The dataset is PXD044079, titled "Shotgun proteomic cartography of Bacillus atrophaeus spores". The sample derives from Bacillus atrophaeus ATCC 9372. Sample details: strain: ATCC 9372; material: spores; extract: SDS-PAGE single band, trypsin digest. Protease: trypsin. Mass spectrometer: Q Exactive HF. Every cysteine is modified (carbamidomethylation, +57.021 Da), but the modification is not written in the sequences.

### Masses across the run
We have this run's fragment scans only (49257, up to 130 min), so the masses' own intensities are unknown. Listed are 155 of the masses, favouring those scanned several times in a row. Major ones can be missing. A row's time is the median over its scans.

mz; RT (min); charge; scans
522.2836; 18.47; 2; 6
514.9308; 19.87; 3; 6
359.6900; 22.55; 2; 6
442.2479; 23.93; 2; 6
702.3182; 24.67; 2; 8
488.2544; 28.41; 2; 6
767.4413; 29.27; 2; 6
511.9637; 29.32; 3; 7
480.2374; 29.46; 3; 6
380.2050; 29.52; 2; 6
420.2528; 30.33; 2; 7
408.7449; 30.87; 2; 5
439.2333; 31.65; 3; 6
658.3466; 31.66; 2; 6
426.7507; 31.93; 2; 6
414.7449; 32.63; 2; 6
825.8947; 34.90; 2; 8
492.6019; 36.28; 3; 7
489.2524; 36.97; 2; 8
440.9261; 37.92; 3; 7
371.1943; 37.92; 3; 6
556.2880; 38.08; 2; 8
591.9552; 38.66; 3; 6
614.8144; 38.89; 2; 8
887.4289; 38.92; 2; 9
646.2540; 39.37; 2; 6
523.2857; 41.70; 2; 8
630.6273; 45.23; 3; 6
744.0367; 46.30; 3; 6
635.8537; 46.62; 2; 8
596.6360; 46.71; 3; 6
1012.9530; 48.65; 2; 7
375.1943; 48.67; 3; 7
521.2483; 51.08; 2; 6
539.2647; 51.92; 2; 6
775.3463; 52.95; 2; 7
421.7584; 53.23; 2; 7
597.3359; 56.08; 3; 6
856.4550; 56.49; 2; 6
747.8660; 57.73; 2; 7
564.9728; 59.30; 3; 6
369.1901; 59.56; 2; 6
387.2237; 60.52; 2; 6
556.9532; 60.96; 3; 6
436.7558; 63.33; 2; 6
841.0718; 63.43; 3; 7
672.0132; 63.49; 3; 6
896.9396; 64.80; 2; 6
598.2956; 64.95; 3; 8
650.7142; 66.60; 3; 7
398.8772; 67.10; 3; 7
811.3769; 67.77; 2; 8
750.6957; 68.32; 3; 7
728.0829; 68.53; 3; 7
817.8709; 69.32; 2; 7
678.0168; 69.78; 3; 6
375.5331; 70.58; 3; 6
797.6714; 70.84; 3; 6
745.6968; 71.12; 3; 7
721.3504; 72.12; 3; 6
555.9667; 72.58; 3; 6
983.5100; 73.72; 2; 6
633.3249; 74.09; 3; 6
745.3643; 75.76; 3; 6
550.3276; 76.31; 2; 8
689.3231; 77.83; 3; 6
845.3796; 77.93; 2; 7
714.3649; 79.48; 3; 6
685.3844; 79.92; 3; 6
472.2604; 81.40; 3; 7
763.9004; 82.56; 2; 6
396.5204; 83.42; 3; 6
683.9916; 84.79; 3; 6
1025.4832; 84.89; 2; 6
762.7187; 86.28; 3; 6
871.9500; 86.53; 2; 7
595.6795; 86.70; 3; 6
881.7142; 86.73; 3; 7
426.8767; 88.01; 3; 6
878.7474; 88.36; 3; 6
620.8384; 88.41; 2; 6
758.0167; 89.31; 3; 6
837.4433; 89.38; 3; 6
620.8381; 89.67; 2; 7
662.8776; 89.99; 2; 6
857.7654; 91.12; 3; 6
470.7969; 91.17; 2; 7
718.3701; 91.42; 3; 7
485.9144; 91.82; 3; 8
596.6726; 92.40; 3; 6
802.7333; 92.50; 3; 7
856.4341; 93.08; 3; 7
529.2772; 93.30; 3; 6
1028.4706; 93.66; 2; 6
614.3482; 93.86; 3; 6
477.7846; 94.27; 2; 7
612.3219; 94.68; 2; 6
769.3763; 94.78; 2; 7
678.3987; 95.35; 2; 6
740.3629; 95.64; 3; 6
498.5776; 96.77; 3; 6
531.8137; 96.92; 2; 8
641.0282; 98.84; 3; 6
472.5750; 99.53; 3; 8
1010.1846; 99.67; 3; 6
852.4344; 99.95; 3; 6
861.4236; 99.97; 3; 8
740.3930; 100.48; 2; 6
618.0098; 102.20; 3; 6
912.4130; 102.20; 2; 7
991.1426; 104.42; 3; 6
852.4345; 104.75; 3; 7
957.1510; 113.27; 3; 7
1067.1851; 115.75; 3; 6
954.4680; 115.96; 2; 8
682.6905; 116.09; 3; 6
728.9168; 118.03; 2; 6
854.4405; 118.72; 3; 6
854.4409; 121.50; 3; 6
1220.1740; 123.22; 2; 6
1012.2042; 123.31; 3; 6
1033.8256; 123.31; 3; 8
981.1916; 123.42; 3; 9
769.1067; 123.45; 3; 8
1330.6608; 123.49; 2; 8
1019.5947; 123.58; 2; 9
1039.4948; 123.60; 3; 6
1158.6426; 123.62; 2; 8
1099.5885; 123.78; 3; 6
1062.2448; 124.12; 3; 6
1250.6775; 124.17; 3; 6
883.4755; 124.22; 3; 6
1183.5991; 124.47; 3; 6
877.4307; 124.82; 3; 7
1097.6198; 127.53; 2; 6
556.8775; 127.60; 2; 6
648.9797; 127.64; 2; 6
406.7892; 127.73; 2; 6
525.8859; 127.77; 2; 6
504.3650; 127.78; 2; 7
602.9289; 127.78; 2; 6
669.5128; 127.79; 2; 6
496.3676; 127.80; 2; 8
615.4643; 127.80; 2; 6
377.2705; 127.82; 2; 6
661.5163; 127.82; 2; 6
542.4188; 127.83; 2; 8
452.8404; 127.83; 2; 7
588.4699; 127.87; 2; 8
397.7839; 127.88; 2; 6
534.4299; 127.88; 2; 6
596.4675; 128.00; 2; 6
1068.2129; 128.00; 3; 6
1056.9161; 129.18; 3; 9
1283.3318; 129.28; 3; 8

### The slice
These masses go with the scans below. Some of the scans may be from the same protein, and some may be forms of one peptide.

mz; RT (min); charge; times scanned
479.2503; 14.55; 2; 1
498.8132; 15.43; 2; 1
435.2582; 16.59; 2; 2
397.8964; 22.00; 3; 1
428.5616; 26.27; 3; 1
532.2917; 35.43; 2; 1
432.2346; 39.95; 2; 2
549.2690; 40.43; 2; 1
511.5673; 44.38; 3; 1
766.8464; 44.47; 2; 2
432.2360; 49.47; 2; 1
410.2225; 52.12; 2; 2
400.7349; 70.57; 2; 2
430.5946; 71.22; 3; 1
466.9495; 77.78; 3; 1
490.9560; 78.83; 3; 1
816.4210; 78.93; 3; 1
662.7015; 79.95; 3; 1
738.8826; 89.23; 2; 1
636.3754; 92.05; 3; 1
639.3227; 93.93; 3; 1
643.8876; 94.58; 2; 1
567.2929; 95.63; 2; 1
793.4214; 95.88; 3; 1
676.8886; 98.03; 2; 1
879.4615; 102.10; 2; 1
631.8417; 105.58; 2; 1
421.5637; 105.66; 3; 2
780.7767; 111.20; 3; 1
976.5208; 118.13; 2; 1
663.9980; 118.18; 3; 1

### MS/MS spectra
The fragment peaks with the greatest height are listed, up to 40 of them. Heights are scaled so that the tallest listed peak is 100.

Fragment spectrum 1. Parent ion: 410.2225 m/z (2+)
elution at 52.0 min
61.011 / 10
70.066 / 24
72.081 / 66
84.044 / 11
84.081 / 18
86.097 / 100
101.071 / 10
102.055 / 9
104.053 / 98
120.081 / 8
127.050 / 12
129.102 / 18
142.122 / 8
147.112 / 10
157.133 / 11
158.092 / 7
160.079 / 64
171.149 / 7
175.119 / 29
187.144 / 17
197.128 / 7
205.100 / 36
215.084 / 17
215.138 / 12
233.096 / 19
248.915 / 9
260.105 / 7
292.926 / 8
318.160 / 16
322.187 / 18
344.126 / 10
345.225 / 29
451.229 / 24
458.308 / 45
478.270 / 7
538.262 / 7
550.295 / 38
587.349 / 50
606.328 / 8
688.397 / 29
Call: MTELGIR
Assignment confidence: 99%
Protein: HTH cro/C1-type domain-containing protein (BATR1942_06255, A0ABM5LWZ9)
Annotated peaks:
84.044 → imm E-18
86.097 → imm L/I
102.055 → imm E
104.053 → imm M
158.092 → y1-17
175.119 → y1
205.100 → a2
215.084 → b2-18
233.096 → b2
344.126 → b3-18
345.225 → y3
458.308 → y4
587.349 → y5
688.397 → y6

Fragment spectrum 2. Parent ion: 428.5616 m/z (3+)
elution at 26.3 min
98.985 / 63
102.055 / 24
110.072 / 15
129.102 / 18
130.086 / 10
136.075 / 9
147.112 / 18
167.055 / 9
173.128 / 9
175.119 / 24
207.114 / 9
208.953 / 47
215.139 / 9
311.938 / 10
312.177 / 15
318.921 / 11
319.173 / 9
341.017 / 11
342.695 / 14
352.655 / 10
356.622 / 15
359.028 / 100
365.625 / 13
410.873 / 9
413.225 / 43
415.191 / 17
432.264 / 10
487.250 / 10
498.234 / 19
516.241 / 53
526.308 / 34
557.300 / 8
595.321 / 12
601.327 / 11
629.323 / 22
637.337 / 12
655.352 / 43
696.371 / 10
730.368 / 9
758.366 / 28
Call: REETIELTHR
Assignment confidence: 99%
Protein: Transcriptional regulatory protein WalR (BATR1942_18295, A0ABN3ZGA9)
Annotated peaks:
102.055 → imm E
110.072 → imm H
175.119 → y1
207.114 → y3^2
215.139 → internal-TI
312.177 → y2
319.173 → y5-18^2
413.225 → y3
415.191 → b3
498.234 → b4-18
516.241 → b4
526.308 → y4
601.327 → a5
629.323 → b5
637.337 → y5-18
655.352 → y5
730.368 → a6
758.366 → b6

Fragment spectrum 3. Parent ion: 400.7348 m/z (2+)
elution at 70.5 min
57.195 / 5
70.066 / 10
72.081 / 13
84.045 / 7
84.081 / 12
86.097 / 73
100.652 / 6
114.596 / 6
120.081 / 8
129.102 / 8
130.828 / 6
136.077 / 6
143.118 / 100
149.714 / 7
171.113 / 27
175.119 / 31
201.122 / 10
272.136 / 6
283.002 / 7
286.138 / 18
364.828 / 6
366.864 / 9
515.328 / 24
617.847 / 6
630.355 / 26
Call: GLDILNR
Assignment confidence: 95%
Protein: PilT domain-containing protein (BATR1942_19055, A0ABM5M3J4)
Annotated peaks:
86.097 → imm L/I
143.118 → a2
171.113 → b2
175.119 → y1
272.136 → y2-17
286.138 → b3
515.328 → y4
630.355 → y5

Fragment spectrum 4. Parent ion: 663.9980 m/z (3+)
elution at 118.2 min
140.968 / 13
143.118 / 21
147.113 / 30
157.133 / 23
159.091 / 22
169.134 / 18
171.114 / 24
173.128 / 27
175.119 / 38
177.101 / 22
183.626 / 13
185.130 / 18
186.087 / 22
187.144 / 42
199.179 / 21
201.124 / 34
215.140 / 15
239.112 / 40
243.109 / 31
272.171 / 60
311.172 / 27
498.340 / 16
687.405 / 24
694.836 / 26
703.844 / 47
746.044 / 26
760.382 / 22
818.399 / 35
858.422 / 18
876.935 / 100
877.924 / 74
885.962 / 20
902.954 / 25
Call: ANGIDIPDDGLALALGGLEK with a calcium ion in place of two protons (+37.947 Da); the site is not settled
Assignment confidence: 40%
Protein: Penicillin-binding protein 1 (BATR1942_02680, A0ABN3Z7L4), if the peptide is right
Annotated peaks:
147.113 → y1
186.087 → b2
243.109 → b3
687.405 → y7
694.836 → y14-18^2
703.844 → y14^2
760.382 → y15^2
902.954 → y18^2

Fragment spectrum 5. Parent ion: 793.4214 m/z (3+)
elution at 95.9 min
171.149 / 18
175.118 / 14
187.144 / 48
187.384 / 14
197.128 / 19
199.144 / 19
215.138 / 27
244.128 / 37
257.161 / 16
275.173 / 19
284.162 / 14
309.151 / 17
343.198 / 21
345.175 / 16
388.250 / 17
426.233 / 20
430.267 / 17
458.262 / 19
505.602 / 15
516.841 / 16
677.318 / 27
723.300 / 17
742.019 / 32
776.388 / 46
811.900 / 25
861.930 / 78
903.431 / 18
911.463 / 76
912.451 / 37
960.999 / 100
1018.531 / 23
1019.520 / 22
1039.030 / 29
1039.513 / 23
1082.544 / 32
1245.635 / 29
Call: LTSGVVVTNDFNLNKVCELQK
Assignment confidence: 99%
Protein: PilT domain-containing protein (BATR1942_19055, A0ABM5M3J4)
Annotated peaks:
171.149 → internal-VV-28
187.144 → a2
197.128 → b2-18
199.144 → internal-VV
215.138 → b2
244.128 → internal-SGV
257.161 → y2-18
275.173 → y2
284.162 → b3-18
343.198 → internal-SGVV
345.175 → internal-TSGV
388.250 → y3
430.267 → a5
458.262 → b5
677.318 → y5
776.388 → y6
861.930 → y14^2
911.463 → y15^2
960.999 → y16^2
1018.531 → y8
1039.030 → y18^2
1082.544 → y19^2

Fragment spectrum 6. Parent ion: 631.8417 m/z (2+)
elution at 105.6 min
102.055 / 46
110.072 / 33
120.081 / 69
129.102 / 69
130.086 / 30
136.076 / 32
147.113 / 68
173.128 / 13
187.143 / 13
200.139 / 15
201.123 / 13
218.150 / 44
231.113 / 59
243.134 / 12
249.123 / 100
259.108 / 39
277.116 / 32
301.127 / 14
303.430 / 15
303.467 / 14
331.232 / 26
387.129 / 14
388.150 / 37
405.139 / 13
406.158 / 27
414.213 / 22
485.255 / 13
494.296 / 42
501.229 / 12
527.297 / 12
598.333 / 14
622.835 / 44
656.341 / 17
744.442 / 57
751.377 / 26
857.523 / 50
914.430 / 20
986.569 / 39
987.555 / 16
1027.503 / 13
Call: EFELLHYLAK
Assignment confidence: 99%
Protein: Transcriptional regulatory protein WalR (BATR1942_18295, A0ABN3ZGA9)
Annotated peaks:
102.055 → a1
110.072 → imm H
120.081 → imm F
129.102 → y1-18
130.086 → y1-17
136.076 → imm Y
147.113 → y1
200.139 → y2-18
201.123 → y2-17
218.150 → y2
243.134 → internal-EL
249.123 → a2
259.108 → b2-18
277.116 → b2
301.127 → internal-HY
331.232 → y3
388.150 → b3-18
406.158 → b3
414.213 → internal-LHY
494.296 → y4
501.229 → b4-18
527.297 → internal-LLHY
622.835 → precursor-18^2
744.442 → y6
751.377 → b6-18
857.523 → y7
914.430 → b7-18
986.569 → y8

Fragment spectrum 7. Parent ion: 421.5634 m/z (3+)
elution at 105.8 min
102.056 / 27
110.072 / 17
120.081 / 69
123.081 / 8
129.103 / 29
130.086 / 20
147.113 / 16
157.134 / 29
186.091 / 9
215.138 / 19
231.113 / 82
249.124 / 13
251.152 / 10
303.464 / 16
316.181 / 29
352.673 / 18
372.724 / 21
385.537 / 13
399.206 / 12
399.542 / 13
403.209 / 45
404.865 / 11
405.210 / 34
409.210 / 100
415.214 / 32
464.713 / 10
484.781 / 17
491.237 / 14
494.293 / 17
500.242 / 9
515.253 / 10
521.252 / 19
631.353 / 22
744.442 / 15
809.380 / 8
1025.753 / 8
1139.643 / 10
The same neutral mass as scan 6, at another charge and at about the same time. Shared peaks include scan 6's y1, y4 and y6.
Call: EFELLHYLAK
Assignment confidence: 90%
Protein: Transcriptional regulatory protein WalR (BATR1942_18295, A0ABN3ZGA9)
Annotated peaks:
102.056 → a1
110.072 → imm H
120.081 → imm F
129.103 → y1-18
130.086 → y1-17
147.113 → y1
249.124 → a2
316.181 → y5^2
372.724 → y6^2
484.781 → y8-18^2
494.293 → y4
631.353 → y5
744.442 → y6

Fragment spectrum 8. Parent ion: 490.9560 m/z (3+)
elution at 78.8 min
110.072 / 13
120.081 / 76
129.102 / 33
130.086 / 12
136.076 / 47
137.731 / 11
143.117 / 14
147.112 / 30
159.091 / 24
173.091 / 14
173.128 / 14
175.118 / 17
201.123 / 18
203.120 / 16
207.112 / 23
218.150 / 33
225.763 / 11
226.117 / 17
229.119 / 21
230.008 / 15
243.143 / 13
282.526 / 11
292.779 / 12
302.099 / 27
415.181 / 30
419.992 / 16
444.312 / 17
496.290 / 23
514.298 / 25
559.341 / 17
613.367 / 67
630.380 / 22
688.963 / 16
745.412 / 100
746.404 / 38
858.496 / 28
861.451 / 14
Call: NKGITVIDADIIAK
Assignment confidence: 99%
Protein: Dephospho-CoA kinase (coaE, A0ABM5LZP8)
Annotated peaks:
129.102 → y1-18
130.086 → y1-17
147.112 → y1
201.123 → y2-17
218.150 → y2
226.117 → b2-17
229.119 → internal-ID
243.143 → b2
302.099 → internal-DAD
415.181 → internal-IDAD
444.312 → y4
496.290 → b5-18
514.298 → b5
559.341 → y5
613.367 → b6
630.380 → y6
745.412 → y7
858.496 → y8

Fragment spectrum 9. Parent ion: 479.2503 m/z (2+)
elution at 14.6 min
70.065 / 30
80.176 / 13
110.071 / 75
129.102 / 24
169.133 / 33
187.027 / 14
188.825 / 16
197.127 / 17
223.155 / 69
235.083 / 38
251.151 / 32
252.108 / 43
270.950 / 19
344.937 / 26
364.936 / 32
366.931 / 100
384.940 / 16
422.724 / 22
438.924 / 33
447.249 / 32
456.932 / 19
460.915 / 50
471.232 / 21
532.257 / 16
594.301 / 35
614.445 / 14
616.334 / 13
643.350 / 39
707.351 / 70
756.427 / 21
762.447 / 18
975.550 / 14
Call: HIGQVM[Oxidation]TR
Assignment confidence: 60%
Protein: Transcriptional regulatory protein WalR (BATR1942_18295, A0ABN3ZGA9), if the peptide is right
Annotated peaks:
110.071 → imm H
223.155 → a2
251.151 → b2
447.249 → precursor-64^2
643.350 → y6-64
707.351 → y6

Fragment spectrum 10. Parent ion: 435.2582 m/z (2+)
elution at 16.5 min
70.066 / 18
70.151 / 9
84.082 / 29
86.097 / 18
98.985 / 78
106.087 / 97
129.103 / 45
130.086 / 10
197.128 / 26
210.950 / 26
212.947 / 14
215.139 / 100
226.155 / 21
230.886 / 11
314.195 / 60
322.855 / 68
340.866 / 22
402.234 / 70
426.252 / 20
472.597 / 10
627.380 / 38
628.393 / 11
Call: ELPKPASK
Assignment confidence: 90%
Protein: HTH cro/C1-type domain-containing protein (BATR1942_06255, A0ABM5LWZ9)
Annotated peaks:
70.066 → imm P
84.082 → imm K-17
86.097 → imm L/I
129.103 → y1-18
130.086 → y1-17
215.139 → a2
226.155 → internal-PK
314.195 → y6^2
402.234 → y4
426.252 → precursor-18^2
627.380 → y6

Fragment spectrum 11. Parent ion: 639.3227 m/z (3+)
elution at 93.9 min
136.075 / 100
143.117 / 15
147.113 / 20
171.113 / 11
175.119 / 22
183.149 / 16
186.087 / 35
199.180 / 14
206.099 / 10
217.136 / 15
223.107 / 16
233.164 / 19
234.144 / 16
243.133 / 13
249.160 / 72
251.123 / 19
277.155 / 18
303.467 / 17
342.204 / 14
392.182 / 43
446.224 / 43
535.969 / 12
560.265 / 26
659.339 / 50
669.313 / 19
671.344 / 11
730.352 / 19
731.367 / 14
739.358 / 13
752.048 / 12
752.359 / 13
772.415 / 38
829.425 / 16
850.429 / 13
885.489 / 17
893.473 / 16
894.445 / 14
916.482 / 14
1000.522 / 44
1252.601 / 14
Call: not identified

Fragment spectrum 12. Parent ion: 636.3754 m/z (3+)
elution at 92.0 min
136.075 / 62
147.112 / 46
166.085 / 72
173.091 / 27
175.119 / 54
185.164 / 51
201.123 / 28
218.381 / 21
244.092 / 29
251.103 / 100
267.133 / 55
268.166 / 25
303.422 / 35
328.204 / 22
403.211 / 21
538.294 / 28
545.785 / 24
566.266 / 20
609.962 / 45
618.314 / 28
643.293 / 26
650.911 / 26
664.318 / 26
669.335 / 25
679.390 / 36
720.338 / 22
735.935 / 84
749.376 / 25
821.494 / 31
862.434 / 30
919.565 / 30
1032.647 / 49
Call: no confident match

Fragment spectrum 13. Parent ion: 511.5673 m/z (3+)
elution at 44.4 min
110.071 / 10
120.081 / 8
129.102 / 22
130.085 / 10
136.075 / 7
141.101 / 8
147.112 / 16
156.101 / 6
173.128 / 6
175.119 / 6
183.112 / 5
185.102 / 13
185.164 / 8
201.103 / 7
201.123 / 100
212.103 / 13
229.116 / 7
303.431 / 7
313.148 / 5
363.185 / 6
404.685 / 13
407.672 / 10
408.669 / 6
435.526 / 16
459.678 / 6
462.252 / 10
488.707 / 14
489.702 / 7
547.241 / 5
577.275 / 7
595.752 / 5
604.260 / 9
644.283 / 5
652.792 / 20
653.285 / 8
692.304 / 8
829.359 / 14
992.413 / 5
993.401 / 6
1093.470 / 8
Call: DIPNTYHDDVSEK
Assignment confidence: 99%
Protein: HTH cro/C1-type domain-containing protein (BATR1942_06255, A0ABM5LWZ9)
Annotated peaks:
110.071 → imm H
129.102 → y1-18
130.085 → y1-17
136.075 → imm Y
147.112 → y1
201.123 → a2
212.103 → internal-PN
229.116 → b2
313.148 → internal-PNT
363.185 → y3
435.526 → y11^3
462.252 → y4
547.241 → y9^2
577.275 → y5
595.752 → y10-17^2
604.260 → y10^2
652.792 → y11^2
692.304 → y6
829.359 → y7
992.413 → y8
1093.470 → y9

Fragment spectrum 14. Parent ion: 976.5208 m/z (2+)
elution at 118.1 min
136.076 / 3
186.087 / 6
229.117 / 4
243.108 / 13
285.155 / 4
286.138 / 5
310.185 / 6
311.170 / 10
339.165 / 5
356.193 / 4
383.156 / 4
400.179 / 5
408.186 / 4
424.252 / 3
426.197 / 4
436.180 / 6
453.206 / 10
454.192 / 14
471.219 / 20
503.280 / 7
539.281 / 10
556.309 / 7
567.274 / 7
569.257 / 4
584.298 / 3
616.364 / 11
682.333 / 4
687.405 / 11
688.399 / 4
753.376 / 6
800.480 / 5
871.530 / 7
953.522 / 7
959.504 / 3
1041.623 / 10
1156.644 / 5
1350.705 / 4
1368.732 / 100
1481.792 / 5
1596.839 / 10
Call: ANGIDIPDDGLALALGGLEK
Assignment confidence: 98%
Protein: Penicillin-binding protein 1 (BATR1942_02680, A0ABN3Z7L4)
Annotated peaks:
186.087 → b2
229.117 → internal-ID
243.108 → b3
285.155 → internal-NGI
286.138 → internal-GID
339.165 → b4-17
356.193 → b4
400.179 → internal-NGID
453.206 → b5-18
454.192 → b5-17
471.219 → b5
503.280 → y5
556.309 → a6
567.274 → b6-17
569.257 → internal-PDDGLA
584.298 → b6
616.364 → y6
687.405 → y7
800.480 → y8
871.530 → y9
1041.623 → y11
1156.644 → y12
1350.705 → y14-18
1368.732 → y14
1481.792 → y15
1596.839 → y16

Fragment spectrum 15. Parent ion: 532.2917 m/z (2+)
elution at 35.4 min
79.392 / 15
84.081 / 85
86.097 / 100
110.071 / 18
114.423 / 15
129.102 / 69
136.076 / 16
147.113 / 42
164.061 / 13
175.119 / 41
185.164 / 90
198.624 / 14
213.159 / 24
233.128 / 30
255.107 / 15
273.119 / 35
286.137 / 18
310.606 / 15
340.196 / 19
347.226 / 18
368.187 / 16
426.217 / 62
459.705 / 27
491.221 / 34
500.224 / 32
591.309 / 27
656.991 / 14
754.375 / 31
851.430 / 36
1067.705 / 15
Call: IVPYNTQTK
Assignment confidence: 98%
Protein: Penicillin-binding protein 1 (BATR1942_02680, A0ABN3Z7L4)
Annotated peaks:
84.081 → imm K-17
86.097 → imm L/I
129.102 → y1-18
136.076 → imm Y
147.113 → y1
185.164 → a2
213.159 → b2
426.217 → y7^2
591.309 → y5
754.375 → y6
851.430 → y7

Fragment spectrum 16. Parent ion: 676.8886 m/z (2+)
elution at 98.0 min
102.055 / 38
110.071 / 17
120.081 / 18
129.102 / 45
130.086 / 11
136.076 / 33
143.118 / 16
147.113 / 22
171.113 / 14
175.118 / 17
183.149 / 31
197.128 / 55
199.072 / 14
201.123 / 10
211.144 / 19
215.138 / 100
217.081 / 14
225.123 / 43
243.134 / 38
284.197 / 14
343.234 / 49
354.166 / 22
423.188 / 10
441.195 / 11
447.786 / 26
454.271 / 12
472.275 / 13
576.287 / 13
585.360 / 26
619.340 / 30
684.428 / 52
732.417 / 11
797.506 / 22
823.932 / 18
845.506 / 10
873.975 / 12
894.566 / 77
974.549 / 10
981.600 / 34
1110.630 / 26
Call: ELESPIVLEPVK
Assignment confidence: 99%
Protein: Penicillin-binding protein 1 (BATR1942_02680, A0ABN3Z7L4)
Annotated peaks:
102.055 → a1
129.102 → y1-18
130.086 → y1-17
147.113 → y1
183.149 → internal-PI-28
197.128 → internal-PV
199.072 → internal-ES-18
211.144 → internal-PI
215.138 → a2
217.081 → internal-ES
225.123 → b2-18
243.134 → b2
343.234 → y3
354.166 → b3-18
441.195 → b4-18
447.786 → y8^2
472.275 → y4
585.360 → y5
684.428 → y6
797.506 → y7
894.566 → y8
981.600 → y9
1110.630 → y10

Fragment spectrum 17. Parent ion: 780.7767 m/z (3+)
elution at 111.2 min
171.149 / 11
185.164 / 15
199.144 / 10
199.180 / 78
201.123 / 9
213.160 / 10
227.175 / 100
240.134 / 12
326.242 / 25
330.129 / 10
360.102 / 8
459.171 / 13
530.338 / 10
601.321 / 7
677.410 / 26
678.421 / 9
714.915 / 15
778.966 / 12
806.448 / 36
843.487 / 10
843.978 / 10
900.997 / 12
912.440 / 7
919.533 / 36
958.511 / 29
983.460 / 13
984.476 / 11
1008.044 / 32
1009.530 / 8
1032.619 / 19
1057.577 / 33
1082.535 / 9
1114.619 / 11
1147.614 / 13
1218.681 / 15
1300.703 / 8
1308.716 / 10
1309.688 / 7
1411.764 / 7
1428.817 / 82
Call: ILVVDDEKPIADILEFNLRK
Assignment confidence: 99%
Protein: Transcriptional regulatory protein WalR (BATR1942_18295, A0ABN3ZGA9)
Annotated peaks:
171.149 → internal-VV-28
185.164 → internal-LV-28
199.144 → internal-VV
199.180 → a2
213.160 → internal-LV
227.175 → b2
326.242 → b3
330.129 → internal-VDD
360.102 → internal-DDE
459.171 → internal-VDDE
530.338 → y4
677.410 → y5
714.915 → y12^2
778.966 → y13^2
806.448 → y6
843.487 → y14^2
900.997 → y15^2
919.533 → y7
958.511 → y16^2
1008.044 → y17^2
1032.619 → y8
1057.577 → y18^2
1218.681 → y10
1308.716 → b12
1428.817 → y12

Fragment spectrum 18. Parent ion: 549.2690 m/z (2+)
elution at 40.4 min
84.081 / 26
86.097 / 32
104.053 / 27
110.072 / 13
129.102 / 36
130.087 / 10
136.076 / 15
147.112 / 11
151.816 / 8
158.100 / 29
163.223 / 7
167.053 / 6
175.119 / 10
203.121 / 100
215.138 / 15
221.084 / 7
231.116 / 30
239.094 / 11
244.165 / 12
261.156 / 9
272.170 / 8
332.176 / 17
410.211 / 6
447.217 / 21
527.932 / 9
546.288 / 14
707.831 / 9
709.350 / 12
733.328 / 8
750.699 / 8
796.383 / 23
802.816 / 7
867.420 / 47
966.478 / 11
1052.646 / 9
Call: MVASYVGENK
Assignment confidence: 99%
Protein: ScoA (BATR1942_17515, A0ABN3ZFS5)
Annotated peaks:
84.081 → imm K-17
104.053 → imm M
129.102 → y1-18
130.087 → y1-17
136.076 → imm Y
147.112 → y1
203.121 → a2
231.116 → b2
261.156 → y2
447.217 → y4
546.288 → y5
709.350 → y6
796.383 → y7
867.420 → y8

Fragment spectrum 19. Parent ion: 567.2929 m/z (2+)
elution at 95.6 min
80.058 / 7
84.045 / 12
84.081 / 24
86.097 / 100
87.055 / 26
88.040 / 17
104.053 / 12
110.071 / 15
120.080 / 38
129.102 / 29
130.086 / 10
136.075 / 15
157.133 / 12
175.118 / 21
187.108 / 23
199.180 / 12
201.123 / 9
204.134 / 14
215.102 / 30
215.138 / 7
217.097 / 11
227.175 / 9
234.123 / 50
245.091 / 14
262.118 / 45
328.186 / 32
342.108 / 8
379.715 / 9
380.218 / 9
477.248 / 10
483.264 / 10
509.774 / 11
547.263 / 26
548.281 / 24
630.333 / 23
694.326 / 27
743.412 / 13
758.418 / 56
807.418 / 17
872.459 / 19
Call: NFNPLAAMAGK
Assignment confidence: 99%
Protein: ScoA (BATR1942_17515, A0ABN3ZFS5)
Annotated peaks:
84.081 → imm K-17
86.097 → imm L/I
87.055 → a1
104.053 → imm M
120.080 → imm F
129.102 → y1-18
130.086 → y1-17
187.108 → y2-17
204.134 → y2
234.123 → a2
245.091 → b2-17
262.118 → b2
379.715 → y8^2
477.248 → y5
548.281 → y6
758.418 → y8
872.459 → y9

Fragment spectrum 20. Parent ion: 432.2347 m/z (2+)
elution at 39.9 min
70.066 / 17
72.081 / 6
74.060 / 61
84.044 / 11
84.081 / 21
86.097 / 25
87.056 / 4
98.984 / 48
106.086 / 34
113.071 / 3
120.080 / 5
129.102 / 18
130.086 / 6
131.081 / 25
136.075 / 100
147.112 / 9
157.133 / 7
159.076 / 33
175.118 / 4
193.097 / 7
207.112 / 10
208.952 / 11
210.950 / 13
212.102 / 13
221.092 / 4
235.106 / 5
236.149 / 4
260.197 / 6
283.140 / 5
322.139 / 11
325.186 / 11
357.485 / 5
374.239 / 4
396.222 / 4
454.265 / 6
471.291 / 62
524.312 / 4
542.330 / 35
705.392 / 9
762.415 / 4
Call: TGYAPNLK
Assignment confidence: 99%
Protein: HTH cro/C1-type domain-containing protein (BATR1942_06255, A0ABM5LWZ9)
Annotated peaks:
70.066 → imm P
74.060 → a1
84.081 → imm K-17
86.097 → imm L/I
87.056 → imm N
129.102 → y1-18
130.086 → y1-17
131.081 → a2
136.075 → imm Y
147.112 → y1
159.076 → b2
193.097 → internal-GY-28
207.112 → internal-YA-28
212.102 → internal-PN
221.092 → internal-GY
235.106 → internal-YA
236.149 → y4^2
260.197 → y2
283.140 → internal-APN
322.139 → b3
325.186 → internal-PNL
374.239 → y3
396.222 → internal-APNL
454.265 → y4-17
471.291 → y4
542.330 → y5
705.392 → y6
762.415 → y7

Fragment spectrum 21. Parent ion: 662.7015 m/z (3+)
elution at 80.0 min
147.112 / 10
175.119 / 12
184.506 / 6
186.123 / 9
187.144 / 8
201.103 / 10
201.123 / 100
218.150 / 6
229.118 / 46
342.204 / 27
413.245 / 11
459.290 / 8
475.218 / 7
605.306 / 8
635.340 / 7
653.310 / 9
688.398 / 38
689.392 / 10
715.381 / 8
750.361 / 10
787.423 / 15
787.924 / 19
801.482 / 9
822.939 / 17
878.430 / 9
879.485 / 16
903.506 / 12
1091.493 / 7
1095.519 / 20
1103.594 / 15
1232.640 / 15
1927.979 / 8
Call: DILAGGKVEGGSTITQQLAK
Assignment confidence: 99%
Protein: Penicillin-binding protein 1 (BATR1942_02680, A0ABN3Z7L4)
Annotated peaks:
147.112 → y1
186.123 → internal-GK
201.123 → a2
218.150 → y2
229.118 → b2
342.204 → b3
413.245 → b4
459.290 → y4
688.398 → y6
787.423 → y16^2
787.924 → y16^2 isotope
801.482 → y7
822.939 → y17^2
879.485 → y18^2
1103.594 → y11
1232.640 → y12

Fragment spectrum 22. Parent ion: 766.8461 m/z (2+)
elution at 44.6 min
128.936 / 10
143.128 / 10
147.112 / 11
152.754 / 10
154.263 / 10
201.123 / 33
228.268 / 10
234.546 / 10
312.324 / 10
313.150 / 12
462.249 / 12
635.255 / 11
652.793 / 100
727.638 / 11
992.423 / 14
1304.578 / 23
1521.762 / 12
Same neutral mass as scan 13, in a different charge state and at about the same time. Recurring here: scan 13's y1, y4, y8 and y11^2.
Call: DIPNTYHDDVSEK
Assignment confidence: 90%
Protein: HTH cro/C1-type domain-containing protein (BATR1942_06255, A0ABM5LWZ9)
Annotated peaks:
147.112 → y1
201.123 → a2
313.150 → internal-PNT
462.249 → y4
652.793 → y11^2
992.423 → y8
1304.578 → y11

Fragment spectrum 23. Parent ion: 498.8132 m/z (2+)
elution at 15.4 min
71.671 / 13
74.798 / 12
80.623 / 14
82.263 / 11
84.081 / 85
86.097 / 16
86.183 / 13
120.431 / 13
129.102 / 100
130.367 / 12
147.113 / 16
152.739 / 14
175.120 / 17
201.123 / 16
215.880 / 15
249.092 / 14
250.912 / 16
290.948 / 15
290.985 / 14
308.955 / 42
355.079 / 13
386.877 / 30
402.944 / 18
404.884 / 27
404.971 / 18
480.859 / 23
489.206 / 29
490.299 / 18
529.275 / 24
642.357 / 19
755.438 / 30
Call: KLILHASSK
Assignment confidence: 99%
Protein: Penicillin-binding protein 1 (BATR1942_02680, A0ABN3Z7L4)
Annotated peaks:
84.081 → imm K-17
86.097 → imm L/I
129.102 → y1-18
147.113 → y1
490.299 → precursor-17^2
529.275 → y5
642.357 → y6
755.438 → y7

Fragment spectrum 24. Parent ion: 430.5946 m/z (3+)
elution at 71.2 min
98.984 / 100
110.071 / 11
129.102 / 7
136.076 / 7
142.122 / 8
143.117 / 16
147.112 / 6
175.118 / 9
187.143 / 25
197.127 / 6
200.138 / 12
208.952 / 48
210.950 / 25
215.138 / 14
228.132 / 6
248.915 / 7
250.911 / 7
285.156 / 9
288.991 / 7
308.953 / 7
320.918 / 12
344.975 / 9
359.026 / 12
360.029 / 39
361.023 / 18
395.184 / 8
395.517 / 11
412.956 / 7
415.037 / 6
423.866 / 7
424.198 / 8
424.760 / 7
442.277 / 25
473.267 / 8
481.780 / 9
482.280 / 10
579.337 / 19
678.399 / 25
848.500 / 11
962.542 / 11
Call: LTLNGIVHPAVR
Assignment confidence: 99%
Protein: Dephospho-CoA kinase (coaE, A0ABM5LZP8)
Annotated peaks:
110.071 → imm H
175.118 → y1
187.143 → a2
197.127 → b2-18
215.138 → b2
285.156 → internal-LNG
424.760 → b8^2
442.277 → y4
473.267 → y9-17^2
481.780 → y9^2
482.280 → y9^2 isotope
579.337 → y5
678.399 → y6
848.500 → b8
962.542 → y9

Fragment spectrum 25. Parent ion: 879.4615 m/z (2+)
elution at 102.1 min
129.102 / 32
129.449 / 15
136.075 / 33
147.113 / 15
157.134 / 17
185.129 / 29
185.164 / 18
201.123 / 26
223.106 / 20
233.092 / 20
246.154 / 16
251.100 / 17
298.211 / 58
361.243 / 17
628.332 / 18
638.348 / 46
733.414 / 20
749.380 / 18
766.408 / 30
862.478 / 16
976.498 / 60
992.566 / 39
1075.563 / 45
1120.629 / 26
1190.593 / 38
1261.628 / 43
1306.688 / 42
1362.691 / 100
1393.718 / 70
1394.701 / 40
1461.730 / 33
Call: YSISGEQLLQGGYTIK with an M+1 precursor
Assignment confidence: 99%
Protein: Penicillin-binding protein 1 (BATR1942_02680, A0ABN3Z7L4)
Annotated peaks:
129.102 → y1-18
136.075 → imm Y
147.113 → y1
201.123 → internal-SI
223.106 → a2
233.092 → b2-18
251.100 → b2
361.243 → y3
638.348 → y6
749.380 → y7-17
766.408 → y7
862.478 → y8-17
992.566 → y9
1120.629 → y10
1306.688 → y12
1393.718 → y13

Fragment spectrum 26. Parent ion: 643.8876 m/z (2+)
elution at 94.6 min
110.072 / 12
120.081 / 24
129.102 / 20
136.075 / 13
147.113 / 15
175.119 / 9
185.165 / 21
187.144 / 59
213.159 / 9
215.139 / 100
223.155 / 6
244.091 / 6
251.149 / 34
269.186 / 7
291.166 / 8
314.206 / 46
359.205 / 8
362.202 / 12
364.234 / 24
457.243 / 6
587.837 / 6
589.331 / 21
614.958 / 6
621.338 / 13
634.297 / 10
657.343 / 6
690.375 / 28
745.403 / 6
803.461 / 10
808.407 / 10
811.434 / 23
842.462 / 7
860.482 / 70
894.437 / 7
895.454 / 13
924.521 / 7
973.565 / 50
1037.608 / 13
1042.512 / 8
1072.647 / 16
Call: TLVIGLTGGIASGK
Assignment confidence: 99%
Protein: Dephospho-CoA kinase (coaE, A0ABM5LZP8)
Annotated peaks:
129.102 → y1-18
147.113 → y1
185.165 → internal-LV-28
187.144 → a2
213.159 → internal-LV
215.139 → b2
291.166 → y3
314.206 → b3
362.202 → y4
589.331 → y7
690.375 → y8
803.461 → y9
860.482 → y10
973.565 → y11
Probably mixed in: LHLIPSGIFYK, 2+, precursor 644.38. Ions: b2 251.149, b3 364.234, y3 457.243, y7 811.434, y8 924.521, y9 1037.608

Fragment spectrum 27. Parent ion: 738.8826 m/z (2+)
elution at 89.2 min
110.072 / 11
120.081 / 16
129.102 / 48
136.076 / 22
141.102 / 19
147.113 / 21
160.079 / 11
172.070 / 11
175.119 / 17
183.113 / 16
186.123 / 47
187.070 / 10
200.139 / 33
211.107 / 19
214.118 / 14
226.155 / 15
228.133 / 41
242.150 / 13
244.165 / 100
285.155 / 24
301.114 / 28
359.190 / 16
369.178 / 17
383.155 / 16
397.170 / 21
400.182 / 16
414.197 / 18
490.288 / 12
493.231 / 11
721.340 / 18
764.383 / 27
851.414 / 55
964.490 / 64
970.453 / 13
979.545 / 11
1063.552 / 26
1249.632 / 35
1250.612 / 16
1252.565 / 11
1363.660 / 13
Call: INGEVLSYELDPK
Assignment confidence: 99%
Protein: HTH cro/C1-type domain-containing protein (BATR1942_06255, A0ABM5LWZ9)
Annotated peaks:
129.102 → y1-18
136.076 → imm Y
147.113 → y1
172.070 → internal-NG
187.070 → internal-GE
200.139 → a2
211.107 → b2-17
226.155 → y2-18
228.133 → b2
244.165 → y2
285.155 → b3
301.114 → internal-NGE
359.190 → y3
397.170 → b4-17
400.182 → internal-NGEV
414.197 → b4
493.231 → internal-LSYE
764.383 → y6
851.414 → y7
964.490 → y8
1063.552 → y9
1249.632 → y11
1363.660 → y12

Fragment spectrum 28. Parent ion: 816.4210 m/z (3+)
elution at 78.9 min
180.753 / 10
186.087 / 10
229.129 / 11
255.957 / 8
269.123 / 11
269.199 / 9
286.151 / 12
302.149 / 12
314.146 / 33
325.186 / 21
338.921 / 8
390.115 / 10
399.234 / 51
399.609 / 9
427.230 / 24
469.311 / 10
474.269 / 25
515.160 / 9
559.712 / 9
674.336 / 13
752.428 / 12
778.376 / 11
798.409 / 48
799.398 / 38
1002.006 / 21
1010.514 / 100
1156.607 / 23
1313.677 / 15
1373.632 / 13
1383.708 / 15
Call: AGGAGIPGFYTAAGVGTTVAEGKEHK with an M+1 precursor
Assignment confidence: 60%
Protein: ScoA (BATR1942_17515, A0ABN3ZFS5), if the peptide is right
Annotated peaks:
186.087 → b3
286.151 → a5
302.149 → internal-PGF
314.146 → b5
325.186 → internal-GIPG
399.234 → a6
427.230 → b6
798.409 → y7
1002.006 → y20-17^2
1010.514 → y20^2
1156.607 → y11
1383.708 → y14

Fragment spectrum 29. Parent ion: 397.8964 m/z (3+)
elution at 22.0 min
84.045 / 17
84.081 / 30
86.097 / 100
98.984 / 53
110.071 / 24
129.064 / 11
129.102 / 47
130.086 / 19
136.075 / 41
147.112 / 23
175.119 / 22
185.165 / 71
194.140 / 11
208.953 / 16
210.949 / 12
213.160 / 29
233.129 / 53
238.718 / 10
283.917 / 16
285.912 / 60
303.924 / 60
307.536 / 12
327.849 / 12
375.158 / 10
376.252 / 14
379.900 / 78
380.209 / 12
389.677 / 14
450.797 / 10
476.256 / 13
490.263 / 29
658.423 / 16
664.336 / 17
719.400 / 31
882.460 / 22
Compared with scan 15, the neutral mass is about 128.10 Da heavier. Recurring here: scan 15's b2 and y1. Shifted by that mass, divided by the ion's charge: scan 15's y5 to 719.400 (y6 here), y6 to 882.460 (y7 here), y7^2 to 490.263 (y8^2 here).
Call: IVPYNTQTKK
Assignment confidence: 99%
Protein: Penicillin-binding protein 1 (BATR1942_02680, A0ABN3Z7L4)
Annotated peaks:
84.045 → imm Q-17
84.081 → imm K-17
86.097 → imm L/I
129.102 → y1-18
130.086 → y1-17
136.075 → imm Y
147.112 → y1
185.165 → a2
213.160 → b2
376.252 → y3
490.263 → y8^2
719.400 → y6
882.460 → y7

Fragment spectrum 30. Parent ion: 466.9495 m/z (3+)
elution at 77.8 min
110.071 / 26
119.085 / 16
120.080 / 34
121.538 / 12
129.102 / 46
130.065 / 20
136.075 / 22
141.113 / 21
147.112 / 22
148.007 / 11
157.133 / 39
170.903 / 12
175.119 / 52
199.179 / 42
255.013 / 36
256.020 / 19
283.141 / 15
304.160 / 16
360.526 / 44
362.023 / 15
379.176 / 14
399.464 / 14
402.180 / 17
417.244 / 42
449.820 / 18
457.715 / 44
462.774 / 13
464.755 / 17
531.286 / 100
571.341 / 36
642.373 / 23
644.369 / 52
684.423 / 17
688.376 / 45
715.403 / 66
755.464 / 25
Call: TKEVIIAINLER
Assignment confidence: 98%
Protein: Penicillin-binding protein 1 (BATR1942_02680, A0ABN3Z7L4)
Annotated peaks:
175.119 → y1
304.160 → y2
417.244 → y3
462.774 → y8-17^2
531.286 → y4
571.341 → b5
644.369 → y5
684.423 → b6
715.403 → y6
755.464 → b7

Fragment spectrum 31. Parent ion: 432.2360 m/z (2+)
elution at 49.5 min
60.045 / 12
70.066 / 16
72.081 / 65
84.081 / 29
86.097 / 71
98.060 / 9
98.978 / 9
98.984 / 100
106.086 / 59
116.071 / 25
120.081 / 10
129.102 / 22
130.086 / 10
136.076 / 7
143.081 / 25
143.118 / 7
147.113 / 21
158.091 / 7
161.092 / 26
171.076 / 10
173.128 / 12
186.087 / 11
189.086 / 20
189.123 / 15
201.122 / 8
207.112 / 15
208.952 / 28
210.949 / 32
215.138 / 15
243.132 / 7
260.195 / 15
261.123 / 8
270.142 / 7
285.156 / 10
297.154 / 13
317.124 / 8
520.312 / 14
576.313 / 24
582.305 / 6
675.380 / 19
Call: STVANMLK
Assignment confidence: 99%
Protein: Dephospho-CoA kinase (coaE, A0ABM5LZP8)
Annotated peaks:
60.045 → a1
72.081 → imm V
84.081 → imm K-17
86.097 → imm L/I
129.102 → y1-18
130.086 → y1-17
147.113 → y1
161.092 → a2
171.076 → b2-18
189.086 → b2
260.195 → y2
270.142 → b3-18
285.156 → internal-VAN
317.124 → internal-ANM
576.313 → y5
675.380 → y6

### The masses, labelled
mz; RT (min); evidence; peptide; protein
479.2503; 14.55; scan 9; HIGQVM[Oxidation]TR (uncertain); Transcriptional regulatory protein WalR (A0ABN3ZGA9), if the peptide is right
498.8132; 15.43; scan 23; KLILHASSK; Penicillin-binding protein 1 (A0ABN3Z7L4)
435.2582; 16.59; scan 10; ELPKPASK; HTH cro/C1-type domain-containing protein (A0ABM5LWZ9)
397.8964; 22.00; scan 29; IVPYNTQTKK; Penicillin-binding protein 1 (A0ABN3Z7L4)
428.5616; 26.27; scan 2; REETIELTHR; Transcriptional regulatory protein WalR (A0ABN3ZGA9)
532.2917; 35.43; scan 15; IVPYNTQTK; Penicillin-binding protein 1 (A0ABN3Z7L4)
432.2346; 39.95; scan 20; TGYAPNLK; HTH cro/C1-type domain-containing protein (A0ABM5LWZ9)
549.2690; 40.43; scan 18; MVASYVGENK; ScoA (A0ABN3ZFS5)
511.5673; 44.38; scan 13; DIPNTYHDDVSEK; HTH cro/C1-type domain-containing protein (A0ABM5LWZ9)
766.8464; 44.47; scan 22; DIPNTYHDDVSEK; HTH cro/C1-type domain-containing protein (A0ABM5LWZ9)
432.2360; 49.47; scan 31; STVANMLK; coaE
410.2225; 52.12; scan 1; MTELGIR; HTH cro/C1-type domain-containing protein (A0ABM5LWZ9)
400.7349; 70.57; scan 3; GLDILNR; PilT domain-containing protein (A0ABM5M3J4)
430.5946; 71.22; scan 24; LTLNGIVHPAVR; coaE
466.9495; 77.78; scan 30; TKEVIIAINLER; Penicillin-binding protein 1 (A0ABN3Z7L4)
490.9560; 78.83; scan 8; NKGITVIDADIIAK; coaE
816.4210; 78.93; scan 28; AGGAGIPGFYTAAGVGTTVAEGKEHK with an M+1 precursor (uncertain); ScoA (A0ABN3ZFS5), if the peptide is right
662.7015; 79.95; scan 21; DILAGGKVEGGSTITQQLAK; Penicillin-binding protein 1 (A0ABN3Z7L4)
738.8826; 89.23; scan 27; INGEVLSYELDPK; HTH cro/C1-type domain-containing protein (A0ABM5LWZ9)
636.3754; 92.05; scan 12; unlabelled; -
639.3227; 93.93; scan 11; unlabelled; -
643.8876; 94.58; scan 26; TLVIGLTGGIASGK; coaE
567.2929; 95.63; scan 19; NFNPLAAMAGK; ScoA (A0ABN3ZFS5)
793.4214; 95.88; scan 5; LTSGVVVTNDFNLNKVCELQK; PilT domain-containing protein (A0ABM5M3J4)
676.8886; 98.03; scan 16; ELESPIVLEPVK; Penicillin-binding protein 1 (A0ABN3Z7L4)
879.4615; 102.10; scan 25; YSISGEQLLQGGYTIK with an M+1 precursor; Penicillin-binding protein 1 (A0ABN3Z7L4)
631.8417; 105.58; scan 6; EFELLHYLAK; Transcriptional regulatory protein WalR (A0ABN3ZGA9)
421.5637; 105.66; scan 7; EFELLHYLAK; Transcriptional regulatory protein WalR (A0ABN3ZGA9)
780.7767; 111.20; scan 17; ILVVDDEKPIADILEFNLRK; Transcriptional regulatory protein WalR (A0ABN3ZGA9)
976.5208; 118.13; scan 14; ANGIDIPDDGLALALGGLEK; Penicillin-binding protein 1 (A0ABN3Z7L4)
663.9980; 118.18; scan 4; ANGIDIPDDGLALALGGLEK + a calcium ion in place of two protons (+37.947 Da) (site open) (only a guess); Penicillin-binding protein 1 (A0ABN3Z7L4), if the peptide is right

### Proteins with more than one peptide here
- Scans 1, 10, 13, 20, 22 and 27: 5 peptides of HTH cro/C1-type domain-containing protein (BATR1942_06255, A0ABM5LWZ9). These scans cover residues 1-7, 75-87, 96-103, 265-272 and 275-287 of its 305 residues.
- Scans 2, 6, 7 and 17: 3 peptides of Transcriptional regulatory protein WalR (BATR1942_18295, A0ABN3ZGA9). These scans cover residues 6-25 and 153-172 of its 236 residues. Scan 9 may belong here too.
- Scans 3 and 5: 2 peptides of PilT domain-containing protein (BATR1942_19055, A0ABM5M3J4). These scans cover residues 221-227 and 259-279 of its 366 residues.
- Scans 8, 24, 26 and 31: 4 peptides of Dephospho-CoA kinase (coaE, A0ABM5LZP8). These scans cover residues 2-37 and 82-93 of its 197 residues.
- Scans 14, 15, 16, 21, 23, 25, 29 and 30: 8 peptides of Penicillin-binding protein 1 (BATR1942_02680, A0ABN3Z7L4). These scans cover residues 41-49, 108-127, 141-152, 276-291, 436-455, 611-622 and 689-698 of its 713 residues. Scan 4 may belong here too.
- Scans 18 and 19: 2 peptides of ScoA (BATR1942_17515, A0ABN3ZFS5). These scans cover residues 75-84 and 175-185 of its 233 residues. Scan 28 may belong here too.